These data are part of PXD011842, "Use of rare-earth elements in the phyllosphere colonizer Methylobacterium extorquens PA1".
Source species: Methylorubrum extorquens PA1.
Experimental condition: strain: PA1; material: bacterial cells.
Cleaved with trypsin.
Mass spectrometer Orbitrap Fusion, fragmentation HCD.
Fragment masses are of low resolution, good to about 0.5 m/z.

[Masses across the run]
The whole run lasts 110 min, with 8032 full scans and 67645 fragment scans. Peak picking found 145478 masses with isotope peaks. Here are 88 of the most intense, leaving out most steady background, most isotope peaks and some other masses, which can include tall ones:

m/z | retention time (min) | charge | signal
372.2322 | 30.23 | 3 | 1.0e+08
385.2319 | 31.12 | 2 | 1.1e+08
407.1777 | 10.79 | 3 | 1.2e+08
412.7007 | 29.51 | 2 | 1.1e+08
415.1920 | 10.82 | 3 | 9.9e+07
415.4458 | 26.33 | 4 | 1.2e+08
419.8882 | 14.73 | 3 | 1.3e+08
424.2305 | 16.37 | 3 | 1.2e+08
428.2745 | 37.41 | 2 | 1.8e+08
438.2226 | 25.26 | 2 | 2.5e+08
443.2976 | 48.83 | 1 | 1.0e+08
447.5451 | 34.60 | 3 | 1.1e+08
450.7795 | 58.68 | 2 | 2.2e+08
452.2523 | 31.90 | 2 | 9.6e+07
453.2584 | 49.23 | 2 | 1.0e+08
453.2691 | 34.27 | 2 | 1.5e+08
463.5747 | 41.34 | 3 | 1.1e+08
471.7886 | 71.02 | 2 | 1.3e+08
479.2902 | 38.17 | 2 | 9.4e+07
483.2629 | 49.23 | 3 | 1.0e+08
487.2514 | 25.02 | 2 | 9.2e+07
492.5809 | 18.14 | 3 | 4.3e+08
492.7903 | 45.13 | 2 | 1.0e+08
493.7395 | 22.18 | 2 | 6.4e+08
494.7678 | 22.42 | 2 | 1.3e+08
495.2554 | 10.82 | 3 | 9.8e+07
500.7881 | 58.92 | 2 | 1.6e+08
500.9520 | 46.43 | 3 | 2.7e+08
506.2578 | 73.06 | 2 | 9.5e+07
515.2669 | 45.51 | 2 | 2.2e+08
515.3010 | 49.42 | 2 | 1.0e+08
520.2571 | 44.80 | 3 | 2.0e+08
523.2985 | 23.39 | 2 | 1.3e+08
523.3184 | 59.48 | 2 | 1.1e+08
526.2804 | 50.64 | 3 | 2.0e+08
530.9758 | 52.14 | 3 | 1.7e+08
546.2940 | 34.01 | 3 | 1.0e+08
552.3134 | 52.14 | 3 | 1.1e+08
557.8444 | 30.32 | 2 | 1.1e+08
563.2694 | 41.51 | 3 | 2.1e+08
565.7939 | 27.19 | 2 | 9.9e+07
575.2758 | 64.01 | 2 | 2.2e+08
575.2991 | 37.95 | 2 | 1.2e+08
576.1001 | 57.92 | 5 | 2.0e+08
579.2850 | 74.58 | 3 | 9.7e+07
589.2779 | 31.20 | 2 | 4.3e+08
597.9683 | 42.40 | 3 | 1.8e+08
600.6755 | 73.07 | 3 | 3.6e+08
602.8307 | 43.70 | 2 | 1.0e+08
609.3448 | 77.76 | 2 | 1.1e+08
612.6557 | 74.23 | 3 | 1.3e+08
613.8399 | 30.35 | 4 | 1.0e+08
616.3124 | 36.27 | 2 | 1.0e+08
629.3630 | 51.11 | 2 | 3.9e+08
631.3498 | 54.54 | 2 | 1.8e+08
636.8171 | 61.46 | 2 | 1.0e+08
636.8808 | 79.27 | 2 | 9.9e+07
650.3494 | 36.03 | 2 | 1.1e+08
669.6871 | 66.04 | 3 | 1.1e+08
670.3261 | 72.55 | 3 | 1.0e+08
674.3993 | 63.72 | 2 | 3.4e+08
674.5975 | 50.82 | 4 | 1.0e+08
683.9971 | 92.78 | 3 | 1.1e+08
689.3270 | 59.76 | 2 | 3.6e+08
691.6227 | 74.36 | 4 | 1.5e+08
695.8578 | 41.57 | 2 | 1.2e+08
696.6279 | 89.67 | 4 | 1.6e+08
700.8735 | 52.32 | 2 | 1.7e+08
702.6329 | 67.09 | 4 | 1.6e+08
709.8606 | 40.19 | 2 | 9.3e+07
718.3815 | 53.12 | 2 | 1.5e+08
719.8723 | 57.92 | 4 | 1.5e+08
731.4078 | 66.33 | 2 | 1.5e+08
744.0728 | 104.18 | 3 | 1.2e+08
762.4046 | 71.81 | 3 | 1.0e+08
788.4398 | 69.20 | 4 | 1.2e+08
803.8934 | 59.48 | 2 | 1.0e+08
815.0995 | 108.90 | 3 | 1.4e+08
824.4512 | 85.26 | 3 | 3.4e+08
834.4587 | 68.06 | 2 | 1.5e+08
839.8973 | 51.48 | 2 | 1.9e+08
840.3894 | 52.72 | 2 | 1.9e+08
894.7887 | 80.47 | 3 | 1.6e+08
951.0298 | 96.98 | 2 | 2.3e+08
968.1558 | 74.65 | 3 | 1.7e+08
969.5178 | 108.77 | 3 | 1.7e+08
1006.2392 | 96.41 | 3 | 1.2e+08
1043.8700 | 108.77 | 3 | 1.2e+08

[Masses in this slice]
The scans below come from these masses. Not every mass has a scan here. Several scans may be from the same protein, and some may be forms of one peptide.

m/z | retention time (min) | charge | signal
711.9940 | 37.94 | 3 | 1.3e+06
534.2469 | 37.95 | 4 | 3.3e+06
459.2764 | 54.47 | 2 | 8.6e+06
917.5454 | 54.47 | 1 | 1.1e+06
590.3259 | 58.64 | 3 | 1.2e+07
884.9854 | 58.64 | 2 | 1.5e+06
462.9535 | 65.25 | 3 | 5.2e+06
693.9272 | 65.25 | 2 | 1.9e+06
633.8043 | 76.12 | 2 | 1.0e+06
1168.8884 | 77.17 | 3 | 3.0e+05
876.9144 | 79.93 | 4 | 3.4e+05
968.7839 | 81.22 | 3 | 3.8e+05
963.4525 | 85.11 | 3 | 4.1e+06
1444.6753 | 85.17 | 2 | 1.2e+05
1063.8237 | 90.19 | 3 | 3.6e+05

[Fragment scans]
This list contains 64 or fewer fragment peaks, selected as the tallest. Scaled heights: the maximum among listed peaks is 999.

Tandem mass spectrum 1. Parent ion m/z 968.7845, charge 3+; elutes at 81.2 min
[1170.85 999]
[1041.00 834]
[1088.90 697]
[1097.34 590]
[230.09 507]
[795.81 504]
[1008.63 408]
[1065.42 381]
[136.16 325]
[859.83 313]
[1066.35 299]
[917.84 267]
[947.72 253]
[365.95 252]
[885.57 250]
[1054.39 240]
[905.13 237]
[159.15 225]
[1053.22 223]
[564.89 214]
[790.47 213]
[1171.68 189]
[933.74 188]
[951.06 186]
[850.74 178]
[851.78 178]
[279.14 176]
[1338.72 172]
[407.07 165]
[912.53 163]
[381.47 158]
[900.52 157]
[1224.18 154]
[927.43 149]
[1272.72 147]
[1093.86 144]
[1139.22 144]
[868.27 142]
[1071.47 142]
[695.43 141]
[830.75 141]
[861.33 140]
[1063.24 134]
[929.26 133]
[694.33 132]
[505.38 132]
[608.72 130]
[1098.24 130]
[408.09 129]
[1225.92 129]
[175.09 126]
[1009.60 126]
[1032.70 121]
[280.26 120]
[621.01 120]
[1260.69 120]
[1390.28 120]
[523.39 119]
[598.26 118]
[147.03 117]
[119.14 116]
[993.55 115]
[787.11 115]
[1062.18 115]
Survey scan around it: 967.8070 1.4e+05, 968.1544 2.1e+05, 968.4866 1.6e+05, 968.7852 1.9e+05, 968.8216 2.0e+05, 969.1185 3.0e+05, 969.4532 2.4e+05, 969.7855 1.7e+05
Ranking:
1) ASYDQFLM(ox)VDEPEGGRADEGLQSVFK | 0.90
Protein: DNA-directed RNA polymerase subunit beta (rpoB, A9W8N8, Methylorubrum extorquens)
Fragment annotation: 136.16 imm Y; 147.03 y1; 159.15 b2; 694.33 b6-H2O or y19³⁺; 795.81 y15²⁺; 859.83 y16²⁺; 917.84 y17²⁺; 1054.39 b9-NH3; 1071.47 b9; 1097.34 y20²⁺; 1170.85 y21²⁺

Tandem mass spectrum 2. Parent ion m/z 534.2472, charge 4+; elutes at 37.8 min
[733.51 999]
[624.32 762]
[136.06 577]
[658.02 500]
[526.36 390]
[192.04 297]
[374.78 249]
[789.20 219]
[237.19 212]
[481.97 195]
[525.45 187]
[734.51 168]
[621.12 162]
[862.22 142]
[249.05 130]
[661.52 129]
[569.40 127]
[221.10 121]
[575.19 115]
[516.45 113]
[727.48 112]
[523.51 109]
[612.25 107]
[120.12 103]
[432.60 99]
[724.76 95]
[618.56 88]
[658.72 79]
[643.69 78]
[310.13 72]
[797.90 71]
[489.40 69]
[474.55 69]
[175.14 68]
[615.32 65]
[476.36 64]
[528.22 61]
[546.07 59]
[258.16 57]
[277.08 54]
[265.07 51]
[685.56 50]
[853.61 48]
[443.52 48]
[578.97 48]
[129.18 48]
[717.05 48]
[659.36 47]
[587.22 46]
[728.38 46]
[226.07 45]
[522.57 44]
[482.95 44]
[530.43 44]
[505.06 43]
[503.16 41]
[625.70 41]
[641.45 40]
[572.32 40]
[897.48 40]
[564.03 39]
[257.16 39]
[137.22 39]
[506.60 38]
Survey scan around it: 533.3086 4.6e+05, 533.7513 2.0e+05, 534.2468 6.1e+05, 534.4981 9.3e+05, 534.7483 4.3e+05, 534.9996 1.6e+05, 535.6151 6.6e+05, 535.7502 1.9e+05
Ranking:
1) YTFEQPKYDVDEC(cam)RQR | 0.99
Protein: DNA-directed RNA polymerase subunit beta (rpoB, A9W8N8, Methylorubrum extorquens)
Fragment annotation: 120.12 imm F; 136.06 imm Y; 175.14 y1; 237.19 a2; 265.07 b2; 374.78 y5²⁺; 481.97 y7²⁺; 575.19 y13³⁺; 621.12 y9²⁺; 624.32 y14³⁺; 658.02 y15³⁺; 733.51 y11²⁺; 862.22 y13²⁺

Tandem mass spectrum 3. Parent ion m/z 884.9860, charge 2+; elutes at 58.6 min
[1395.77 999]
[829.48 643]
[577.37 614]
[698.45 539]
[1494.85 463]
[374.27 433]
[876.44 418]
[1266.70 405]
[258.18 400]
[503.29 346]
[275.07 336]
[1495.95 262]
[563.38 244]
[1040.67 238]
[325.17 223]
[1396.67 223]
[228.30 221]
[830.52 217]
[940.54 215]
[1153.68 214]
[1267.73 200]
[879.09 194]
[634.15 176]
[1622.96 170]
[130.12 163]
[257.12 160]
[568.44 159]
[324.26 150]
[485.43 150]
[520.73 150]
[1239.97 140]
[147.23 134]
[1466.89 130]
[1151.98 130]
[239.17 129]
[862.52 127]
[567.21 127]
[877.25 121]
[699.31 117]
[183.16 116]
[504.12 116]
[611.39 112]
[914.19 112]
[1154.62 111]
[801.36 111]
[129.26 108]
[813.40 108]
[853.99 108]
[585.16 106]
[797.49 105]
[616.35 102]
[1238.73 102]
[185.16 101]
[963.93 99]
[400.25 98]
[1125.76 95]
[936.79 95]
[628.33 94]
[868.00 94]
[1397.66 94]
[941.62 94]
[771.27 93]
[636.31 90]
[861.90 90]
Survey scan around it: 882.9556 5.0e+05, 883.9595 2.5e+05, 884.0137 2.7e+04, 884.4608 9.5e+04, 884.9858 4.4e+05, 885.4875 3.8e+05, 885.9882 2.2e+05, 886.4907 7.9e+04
Ranking:
1) IREVAEMPNLIEVQK | 0.99
Protein: DNA-directed RNA polymerase subunit beta (rpoB, A9W8N8, Methylorubrum extorquens)
Fragment annotation: 130.12 y1-NH3; 147.23 y1; 257.12 y2-H2O; 258.18 y2-NH3; 275.07 y2; 374.27 y3; 503.29 y4; 504.12 y4 13C; 577.37 b10²⁺; 616.35 y5; 636.31 y11²⁺; 698.45 b6; 699.31 b6 13C; 829.48 b7; 830.52 b7 13C; 876.44 prec-H2O²⁺; 940.54 y8; 941.62 y8 13C; 1040.67 b9; 1153.68 b10; 1154.62 b10 13C; 1238.73 a11; 1266.70 b11; 1267.73 b11 13C; 1395.77 b12; 1396.67 b12 13C; 1466.89 a13; 1494.85 b13; 1495.95 b13 13C; 1622.96 b14

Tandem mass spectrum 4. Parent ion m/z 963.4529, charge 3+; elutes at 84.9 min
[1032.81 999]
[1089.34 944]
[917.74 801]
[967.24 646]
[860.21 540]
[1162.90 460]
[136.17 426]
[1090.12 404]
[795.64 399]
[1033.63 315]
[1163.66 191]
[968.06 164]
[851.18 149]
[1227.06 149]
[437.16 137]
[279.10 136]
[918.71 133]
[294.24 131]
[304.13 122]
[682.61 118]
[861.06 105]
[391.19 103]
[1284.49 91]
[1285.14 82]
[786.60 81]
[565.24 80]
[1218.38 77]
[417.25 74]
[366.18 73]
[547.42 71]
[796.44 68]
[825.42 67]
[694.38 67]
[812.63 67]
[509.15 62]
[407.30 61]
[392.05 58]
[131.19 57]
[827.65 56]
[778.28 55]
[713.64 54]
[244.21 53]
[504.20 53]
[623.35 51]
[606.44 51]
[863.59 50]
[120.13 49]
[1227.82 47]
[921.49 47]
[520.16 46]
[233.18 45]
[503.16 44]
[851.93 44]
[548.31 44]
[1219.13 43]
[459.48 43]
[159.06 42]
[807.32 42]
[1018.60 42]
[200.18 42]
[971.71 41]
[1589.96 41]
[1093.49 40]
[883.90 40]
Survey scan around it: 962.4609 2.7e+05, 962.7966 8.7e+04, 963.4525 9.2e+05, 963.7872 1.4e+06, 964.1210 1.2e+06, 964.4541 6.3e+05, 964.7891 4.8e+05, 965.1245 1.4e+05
Compared with scan 1, the neutral mass is about 15.99 Da lighter. The peaks in common include that scan's b2, y15²⁺, y16²⁺ and y17²⁺. Shifted by that mass, divided by the ion's charge: that scan's y20²⁺ to 1089.34, y21²⁺ to 1162.90.
Ranking:
1) ASYDQFLMVDEPEGGRADEGLQSVFK | 0.99
Protein: DNA-directed RNA polymerase subunit beta (rpoB, A9W8N8, Methylorubrum extorquens)
Fragment annotation: 120.13 imm F; 131.19 a2; 136.17 imm Y; 159.06 b2; 294.24 y2; 304.13 b3-H2O; 437.16 b4; 565.24 b5; 682.61 y13²⁺; 694.38 b6-H2O; 778.28 y7; 786.60 y15-H2O²⁺; 795.64 y15²⁺; 807.32 b7-H2O; 825.42 b7; 860.21 y16²⁺; 917.74 y17²⁺; 967.24 y18²⁺; 1032.81 y19²⁺; 1089.34 y20²⁺; 1093.49 y10; 1162.90 y21²⁺; 1227.06 y22²⁺; 1284.49 y23²⁺; 1589.96 y15

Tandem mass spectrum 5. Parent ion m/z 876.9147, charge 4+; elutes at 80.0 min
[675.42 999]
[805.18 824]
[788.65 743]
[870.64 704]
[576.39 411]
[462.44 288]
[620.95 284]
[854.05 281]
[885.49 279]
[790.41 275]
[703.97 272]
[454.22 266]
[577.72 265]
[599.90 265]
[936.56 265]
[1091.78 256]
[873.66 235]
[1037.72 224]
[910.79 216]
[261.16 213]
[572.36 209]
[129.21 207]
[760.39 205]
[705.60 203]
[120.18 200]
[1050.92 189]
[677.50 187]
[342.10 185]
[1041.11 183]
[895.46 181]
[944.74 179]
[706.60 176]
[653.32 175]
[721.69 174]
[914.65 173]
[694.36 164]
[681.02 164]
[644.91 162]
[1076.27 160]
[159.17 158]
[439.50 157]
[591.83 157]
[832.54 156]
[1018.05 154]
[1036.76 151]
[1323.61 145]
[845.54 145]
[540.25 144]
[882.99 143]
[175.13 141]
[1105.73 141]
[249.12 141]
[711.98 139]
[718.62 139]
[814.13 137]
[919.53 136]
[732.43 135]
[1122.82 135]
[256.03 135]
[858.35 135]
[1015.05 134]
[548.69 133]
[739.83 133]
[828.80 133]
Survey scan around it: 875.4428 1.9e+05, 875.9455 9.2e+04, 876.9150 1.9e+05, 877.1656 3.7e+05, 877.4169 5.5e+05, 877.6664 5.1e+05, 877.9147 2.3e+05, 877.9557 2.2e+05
Ranking:
1) SVKDIKEQDVYMGDMPLMTDN(deam)GTFIVNGTER | 0.50
2) another sequence or form | 0.50
Protein: DNA-directed RNA polymerase subunit beta (rpoB, A9W8N8, Methylorubrum extorquens), if the peptide is right
Fragment annotation: 120.18 imm F; 159.17 a2; 175.13 y1; 462.44 y4; 576.39 y5; 675.42 y6; 788.65 y7; 805.18 b14²⁺ or b21³⁺; 870.64 b15²⁺; 1036.76 y9; 1041.11 b18²⁺; 1091.78 b19²⁺ or y20-H2O²⁺; 1323.61 y12

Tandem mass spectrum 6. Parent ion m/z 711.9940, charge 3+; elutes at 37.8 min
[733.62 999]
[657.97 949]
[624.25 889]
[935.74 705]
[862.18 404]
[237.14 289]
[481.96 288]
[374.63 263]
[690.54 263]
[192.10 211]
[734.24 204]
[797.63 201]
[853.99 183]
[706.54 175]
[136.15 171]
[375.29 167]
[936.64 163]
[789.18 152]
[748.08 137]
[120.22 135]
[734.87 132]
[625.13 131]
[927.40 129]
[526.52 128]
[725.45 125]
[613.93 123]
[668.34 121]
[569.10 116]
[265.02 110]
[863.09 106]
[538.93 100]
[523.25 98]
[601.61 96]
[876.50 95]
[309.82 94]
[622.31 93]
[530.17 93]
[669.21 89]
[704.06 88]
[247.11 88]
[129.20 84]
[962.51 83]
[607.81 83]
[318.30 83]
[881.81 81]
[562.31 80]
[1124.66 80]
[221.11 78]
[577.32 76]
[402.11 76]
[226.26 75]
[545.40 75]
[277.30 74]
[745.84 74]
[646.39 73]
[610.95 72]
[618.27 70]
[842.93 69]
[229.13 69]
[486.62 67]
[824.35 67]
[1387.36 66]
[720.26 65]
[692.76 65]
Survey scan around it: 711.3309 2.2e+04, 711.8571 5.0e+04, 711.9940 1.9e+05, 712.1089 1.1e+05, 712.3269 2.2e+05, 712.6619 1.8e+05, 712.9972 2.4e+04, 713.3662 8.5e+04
The same neutral mass as scan 2, in a different charge state and at about the same time. The peaks in common include that scan's b2, y7²⁺, y11²⁺, y13²⁺, y14³⁺ and y15³⁺.
Ranking:
1) YTFEQPKYDVDEC(cam)RQR | 0.99
Protein: DNA-directed RNA polymerase subunit beta (rpoB, A9W8N8, Methylorubrum extorquens)
Fragment annotation: 120.22 imm F; 136.15 imm Y; 237.14 a2; 247.11 b2-H2O; 265.02 b2; 481.96 y7²⁺; 523.25 b4-H2O; 624.25 y14³⁺; 657.97 y15³⁺; 733.62 y11²⁺; 797.63 y12²⁺; 862.18 y13²⁺; 876.50 b7-H2O; 935.74 y14²⁺; 962.51 y7

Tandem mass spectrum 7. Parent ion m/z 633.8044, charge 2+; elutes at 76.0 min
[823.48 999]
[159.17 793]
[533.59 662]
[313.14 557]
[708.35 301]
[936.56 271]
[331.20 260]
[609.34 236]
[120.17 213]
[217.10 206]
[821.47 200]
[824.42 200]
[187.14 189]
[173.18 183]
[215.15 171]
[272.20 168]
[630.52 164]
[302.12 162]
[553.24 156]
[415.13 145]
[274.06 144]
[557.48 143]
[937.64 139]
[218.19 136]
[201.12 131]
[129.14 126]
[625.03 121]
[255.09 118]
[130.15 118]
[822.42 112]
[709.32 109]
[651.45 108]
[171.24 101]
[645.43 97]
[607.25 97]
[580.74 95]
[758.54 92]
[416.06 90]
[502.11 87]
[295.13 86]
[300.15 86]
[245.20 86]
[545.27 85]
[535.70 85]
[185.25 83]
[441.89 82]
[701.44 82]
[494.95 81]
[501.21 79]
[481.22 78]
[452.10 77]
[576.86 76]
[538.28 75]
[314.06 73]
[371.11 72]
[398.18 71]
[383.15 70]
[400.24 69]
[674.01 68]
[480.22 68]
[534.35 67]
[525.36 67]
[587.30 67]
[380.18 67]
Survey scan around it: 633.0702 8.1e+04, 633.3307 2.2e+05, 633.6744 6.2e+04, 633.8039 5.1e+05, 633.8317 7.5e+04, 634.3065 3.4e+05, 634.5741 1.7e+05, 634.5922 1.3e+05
Ranking:
1) GSWLDVEFDAK | 0.99
Protein: DNA-directed RNA polymerase subunit beta (rpoB, A9W8N8, Methylorubrum extorquens)
Fragment annotation: 120.17 imm F; 129.14 y1-H2O; 159.17 imm W; 201.12 y2-NH3; 218.19 y2; 313.14 b3-H2O; 331.20 b3; 480.22 y4; 609.34 y5; 625.03 prec-H2O²⁺; 708.35 y6; 709.32 y6 13C; 823.48 y7; 824.42 y7 13C; 936.56 y8; 937.64 y8 13C

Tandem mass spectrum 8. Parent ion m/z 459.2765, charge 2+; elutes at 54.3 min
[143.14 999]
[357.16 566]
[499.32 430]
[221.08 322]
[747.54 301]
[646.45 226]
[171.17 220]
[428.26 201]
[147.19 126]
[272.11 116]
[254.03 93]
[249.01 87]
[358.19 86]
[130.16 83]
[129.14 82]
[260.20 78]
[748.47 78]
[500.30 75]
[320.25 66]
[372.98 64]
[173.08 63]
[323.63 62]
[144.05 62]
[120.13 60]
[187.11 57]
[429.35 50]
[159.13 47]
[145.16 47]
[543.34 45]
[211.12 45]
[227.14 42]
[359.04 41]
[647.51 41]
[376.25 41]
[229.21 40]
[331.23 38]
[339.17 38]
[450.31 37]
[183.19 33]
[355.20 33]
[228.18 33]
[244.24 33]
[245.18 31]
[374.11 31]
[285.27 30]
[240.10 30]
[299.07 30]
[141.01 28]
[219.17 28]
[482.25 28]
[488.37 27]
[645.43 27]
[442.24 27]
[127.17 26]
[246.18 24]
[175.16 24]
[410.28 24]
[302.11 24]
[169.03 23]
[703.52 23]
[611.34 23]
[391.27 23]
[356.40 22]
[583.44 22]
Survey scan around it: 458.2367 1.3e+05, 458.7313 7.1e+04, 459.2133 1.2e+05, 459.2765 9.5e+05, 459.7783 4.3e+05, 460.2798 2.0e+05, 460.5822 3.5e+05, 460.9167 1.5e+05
Ranking:
1) GITFAAPLK | 0.99
Protein: DNA-directed RNA polymerase subunit beta (rpoB, A9W8N8, Methylorubrum extorquens)
Fragment annotation: 120.13 imm F; 129.14 y1-H2O; 130.16 y1-NH3; 143.14 a2; 147.19 y1; 171.17 b2; 244.24 a3; 254.03 b3-H2O; 260.20 y2; 272.11 b3; 357.16 y3; 358.19 y3 13C; 428.26 y4; 429.35 y4 13C; 499.32 y5; 500.30 y5 13C; 543.34 b6-H2O; 646.45 y6; 647.51 y6 13C; 747.54 y7; 748.47 y7 13C

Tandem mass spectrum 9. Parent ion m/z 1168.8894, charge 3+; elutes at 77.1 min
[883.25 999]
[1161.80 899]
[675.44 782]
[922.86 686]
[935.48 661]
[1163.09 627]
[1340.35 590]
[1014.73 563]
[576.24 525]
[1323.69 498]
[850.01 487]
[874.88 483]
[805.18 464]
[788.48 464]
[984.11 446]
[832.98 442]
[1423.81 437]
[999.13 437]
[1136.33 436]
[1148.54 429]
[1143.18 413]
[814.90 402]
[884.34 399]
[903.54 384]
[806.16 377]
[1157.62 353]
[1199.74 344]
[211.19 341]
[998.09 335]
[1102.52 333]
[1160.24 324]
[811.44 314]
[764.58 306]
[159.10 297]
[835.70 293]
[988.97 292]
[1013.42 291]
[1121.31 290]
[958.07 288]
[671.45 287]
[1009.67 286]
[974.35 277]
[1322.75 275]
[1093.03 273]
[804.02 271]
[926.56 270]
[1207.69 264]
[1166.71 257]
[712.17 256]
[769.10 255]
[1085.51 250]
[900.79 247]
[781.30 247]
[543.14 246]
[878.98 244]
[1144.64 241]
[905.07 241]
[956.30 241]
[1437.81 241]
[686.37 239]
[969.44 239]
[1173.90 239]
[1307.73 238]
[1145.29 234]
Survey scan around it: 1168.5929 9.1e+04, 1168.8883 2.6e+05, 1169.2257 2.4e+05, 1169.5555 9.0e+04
Ranking:
1) SVKDIKEQDVYMGDMPLMTDNGTFIVNGTER via the M+1 peak | 0.90
Protein: DNA-directed RNA polymerase subunit beta (rpoB, A9W8N8, Methylorubrum extorquens)
Fragment annotation: 159.10 a2; 543.14 b5; 576.24 y5; 671.45 b6; 675.44 y6; 788.48 y7; 805.18 b14²⁺; 883.25 y16²⁺; 935.48 y8; 1207.69 y11; 1322.75 y12; 1423.81 y13

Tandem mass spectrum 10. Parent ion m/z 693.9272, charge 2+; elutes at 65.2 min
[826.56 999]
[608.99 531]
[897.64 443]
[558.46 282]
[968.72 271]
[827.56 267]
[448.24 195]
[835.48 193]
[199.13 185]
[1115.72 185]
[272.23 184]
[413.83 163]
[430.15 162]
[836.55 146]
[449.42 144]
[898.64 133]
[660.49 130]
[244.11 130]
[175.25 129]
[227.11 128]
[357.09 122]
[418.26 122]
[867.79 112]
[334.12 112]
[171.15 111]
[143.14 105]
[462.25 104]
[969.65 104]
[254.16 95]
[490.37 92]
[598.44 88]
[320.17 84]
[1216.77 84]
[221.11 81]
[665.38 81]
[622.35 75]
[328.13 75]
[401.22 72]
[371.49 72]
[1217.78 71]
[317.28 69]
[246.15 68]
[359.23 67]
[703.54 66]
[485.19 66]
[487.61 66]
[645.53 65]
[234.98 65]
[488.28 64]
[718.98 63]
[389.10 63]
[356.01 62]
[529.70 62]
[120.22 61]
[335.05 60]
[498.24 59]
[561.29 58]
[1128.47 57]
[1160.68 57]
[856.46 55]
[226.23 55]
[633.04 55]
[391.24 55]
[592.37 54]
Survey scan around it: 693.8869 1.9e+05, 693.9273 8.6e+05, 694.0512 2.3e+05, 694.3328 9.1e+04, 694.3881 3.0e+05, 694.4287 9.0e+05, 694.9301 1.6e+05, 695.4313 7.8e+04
Compared with scan 8, the neutral mass is about 469.30 Da heavier. The peaks in common include scan 8's b2 and b3. Shifted by that mass: scan 8's y3 to 826.56 (y7 here), y4 to 897.64 (y8 here), y5 to 968.72 (y9 here), y6 to 1115.72 (y10 here), y7 to 1216.77 (y11 here).
Ranking:
1) GITFAAPLKVTLR | 0.99
Protein: DNA-directed RNA polymerase subunit beta (rpoB, A9W8N8, Methylorubrum extorquens)
Fragment annotation: 120.22 imm F; 143.14 a2; 171.15 b2; 175.25 y1; 244.11 a3; 254.16 b3-H2O; 272.23 b3; 391.24 a4; 401.22 b4-H2O; 413.83 y7²⁺; 462.25 a5; 488.28 y4; 490.37 b5; 558.46 y10²⁺; 561.29 b6; 598.44 y5-H2O; 608.99 y11²⁺; 665.38 y12²⁺; 826.56 y7; 827.56 y7 13C; 897.64 y8; 898.64 y8 13C; 968.72 y9; 969.65 y9 13C; 1115.72 y10; 1216.77 y11; 1217.78 y11 13C

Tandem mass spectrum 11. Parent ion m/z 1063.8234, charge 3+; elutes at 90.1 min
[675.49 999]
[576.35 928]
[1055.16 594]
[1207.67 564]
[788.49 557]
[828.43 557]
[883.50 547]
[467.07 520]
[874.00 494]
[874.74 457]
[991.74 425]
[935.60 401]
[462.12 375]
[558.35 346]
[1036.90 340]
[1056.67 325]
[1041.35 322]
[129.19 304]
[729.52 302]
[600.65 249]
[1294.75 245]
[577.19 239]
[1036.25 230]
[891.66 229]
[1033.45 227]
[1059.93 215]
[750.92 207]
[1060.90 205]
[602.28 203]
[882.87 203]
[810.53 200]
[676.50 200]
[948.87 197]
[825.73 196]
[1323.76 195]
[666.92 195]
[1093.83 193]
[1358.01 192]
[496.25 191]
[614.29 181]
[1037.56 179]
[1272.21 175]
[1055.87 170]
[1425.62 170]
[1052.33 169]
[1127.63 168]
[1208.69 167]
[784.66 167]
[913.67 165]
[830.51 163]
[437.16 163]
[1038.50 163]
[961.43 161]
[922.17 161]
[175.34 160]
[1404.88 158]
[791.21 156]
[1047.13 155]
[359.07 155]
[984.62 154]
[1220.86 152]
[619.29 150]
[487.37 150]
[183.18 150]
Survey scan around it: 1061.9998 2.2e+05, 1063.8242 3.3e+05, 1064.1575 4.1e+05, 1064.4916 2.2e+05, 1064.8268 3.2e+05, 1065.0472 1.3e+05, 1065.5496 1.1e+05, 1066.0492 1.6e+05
Ranking:
1) DIKEQDVYMGDMPLMTDNGTFIVNGTER | 0.99
Protein: DNA-directed RNA polymerase subunit beta (rpoB, A9W8N8, Methylorubrum extorquens)
Fragment annotation: 175.34 y1; 462.12 y4; 496.25 b8²⁺; 576.35 y5; 577.19 y5 13C; 614.29 b5; 675.49 y6; 676.50 y6 13C; 729.52 b6; 788.49 y7; 810.53 b7-H2O; 825.73 y15-H2O²⁺; 828.43 b7; 882.87 y16²⁺; 935.60 y8; 948.87 y17²⁺; 991.74 b8 or b17²⁺; 1036.90 y9; 1093.83 y10; 1207.67 y11; 1208.69 y11 13C; 1294.75 b11; 1425.62 b12

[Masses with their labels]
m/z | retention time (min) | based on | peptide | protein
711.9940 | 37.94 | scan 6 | YTFEQPKYDVDEC(cam)RQR | rpoB
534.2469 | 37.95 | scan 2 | YTFEQPKYDVDEC(cam)RQR | rpoB
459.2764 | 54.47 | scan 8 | GITFAAPLK | rpoB
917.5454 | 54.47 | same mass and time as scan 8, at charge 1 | GITFAAPLK | rpoB
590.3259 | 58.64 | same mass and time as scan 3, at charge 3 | IREVAEMPNLIEVQK | rpoB
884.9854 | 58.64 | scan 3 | IREVAEMPNLIEVQK | rpoB
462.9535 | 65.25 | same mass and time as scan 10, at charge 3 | GITFAAPLKVTLR | rpoB
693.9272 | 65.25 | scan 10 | GITFAAPLKVTLR | rpoB
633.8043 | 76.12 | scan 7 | GSWLDVEFDAK | rpoB
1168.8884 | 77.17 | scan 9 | SVKDIKEQDVYMGDMPLMTDNGTFIVNGTER via the M+1 peak | rpoB
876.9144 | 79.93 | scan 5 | SVKDIKEQDVYMGDMPLMTDN(deam)GTFIVNGTER (uncertain) | rpoB, if the peptide is right
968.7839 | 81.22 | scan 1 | ASYDQFLM(ox)VDEPEGGRADEGLQSVFK | rpoB
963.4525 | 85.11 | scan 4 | ASYDQFLMVDEPEGGRADEGLQSVFK | rpoB
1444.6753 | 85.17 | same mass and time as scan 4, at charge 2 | ASYDQFLMVDEPEGGRADEGLQSVFK | rpoB
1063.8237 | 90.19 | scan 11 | DIKEQDVYMGDMPLMTDNGTFIVNGTER | rpoB

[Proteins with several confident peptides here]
- Scans 1, 2, 3, 4, 6, 7, 8, 9, 10 and 11: 8 peptides of DNA-directed RNA polymerase subunit beta (rpoB, A9W8N8, Methylorubrum extorquens). These scans cover residues 18-58, 77-105, 119-149 and 187-197 of its 1376 residues. Scan 5 may belong here too.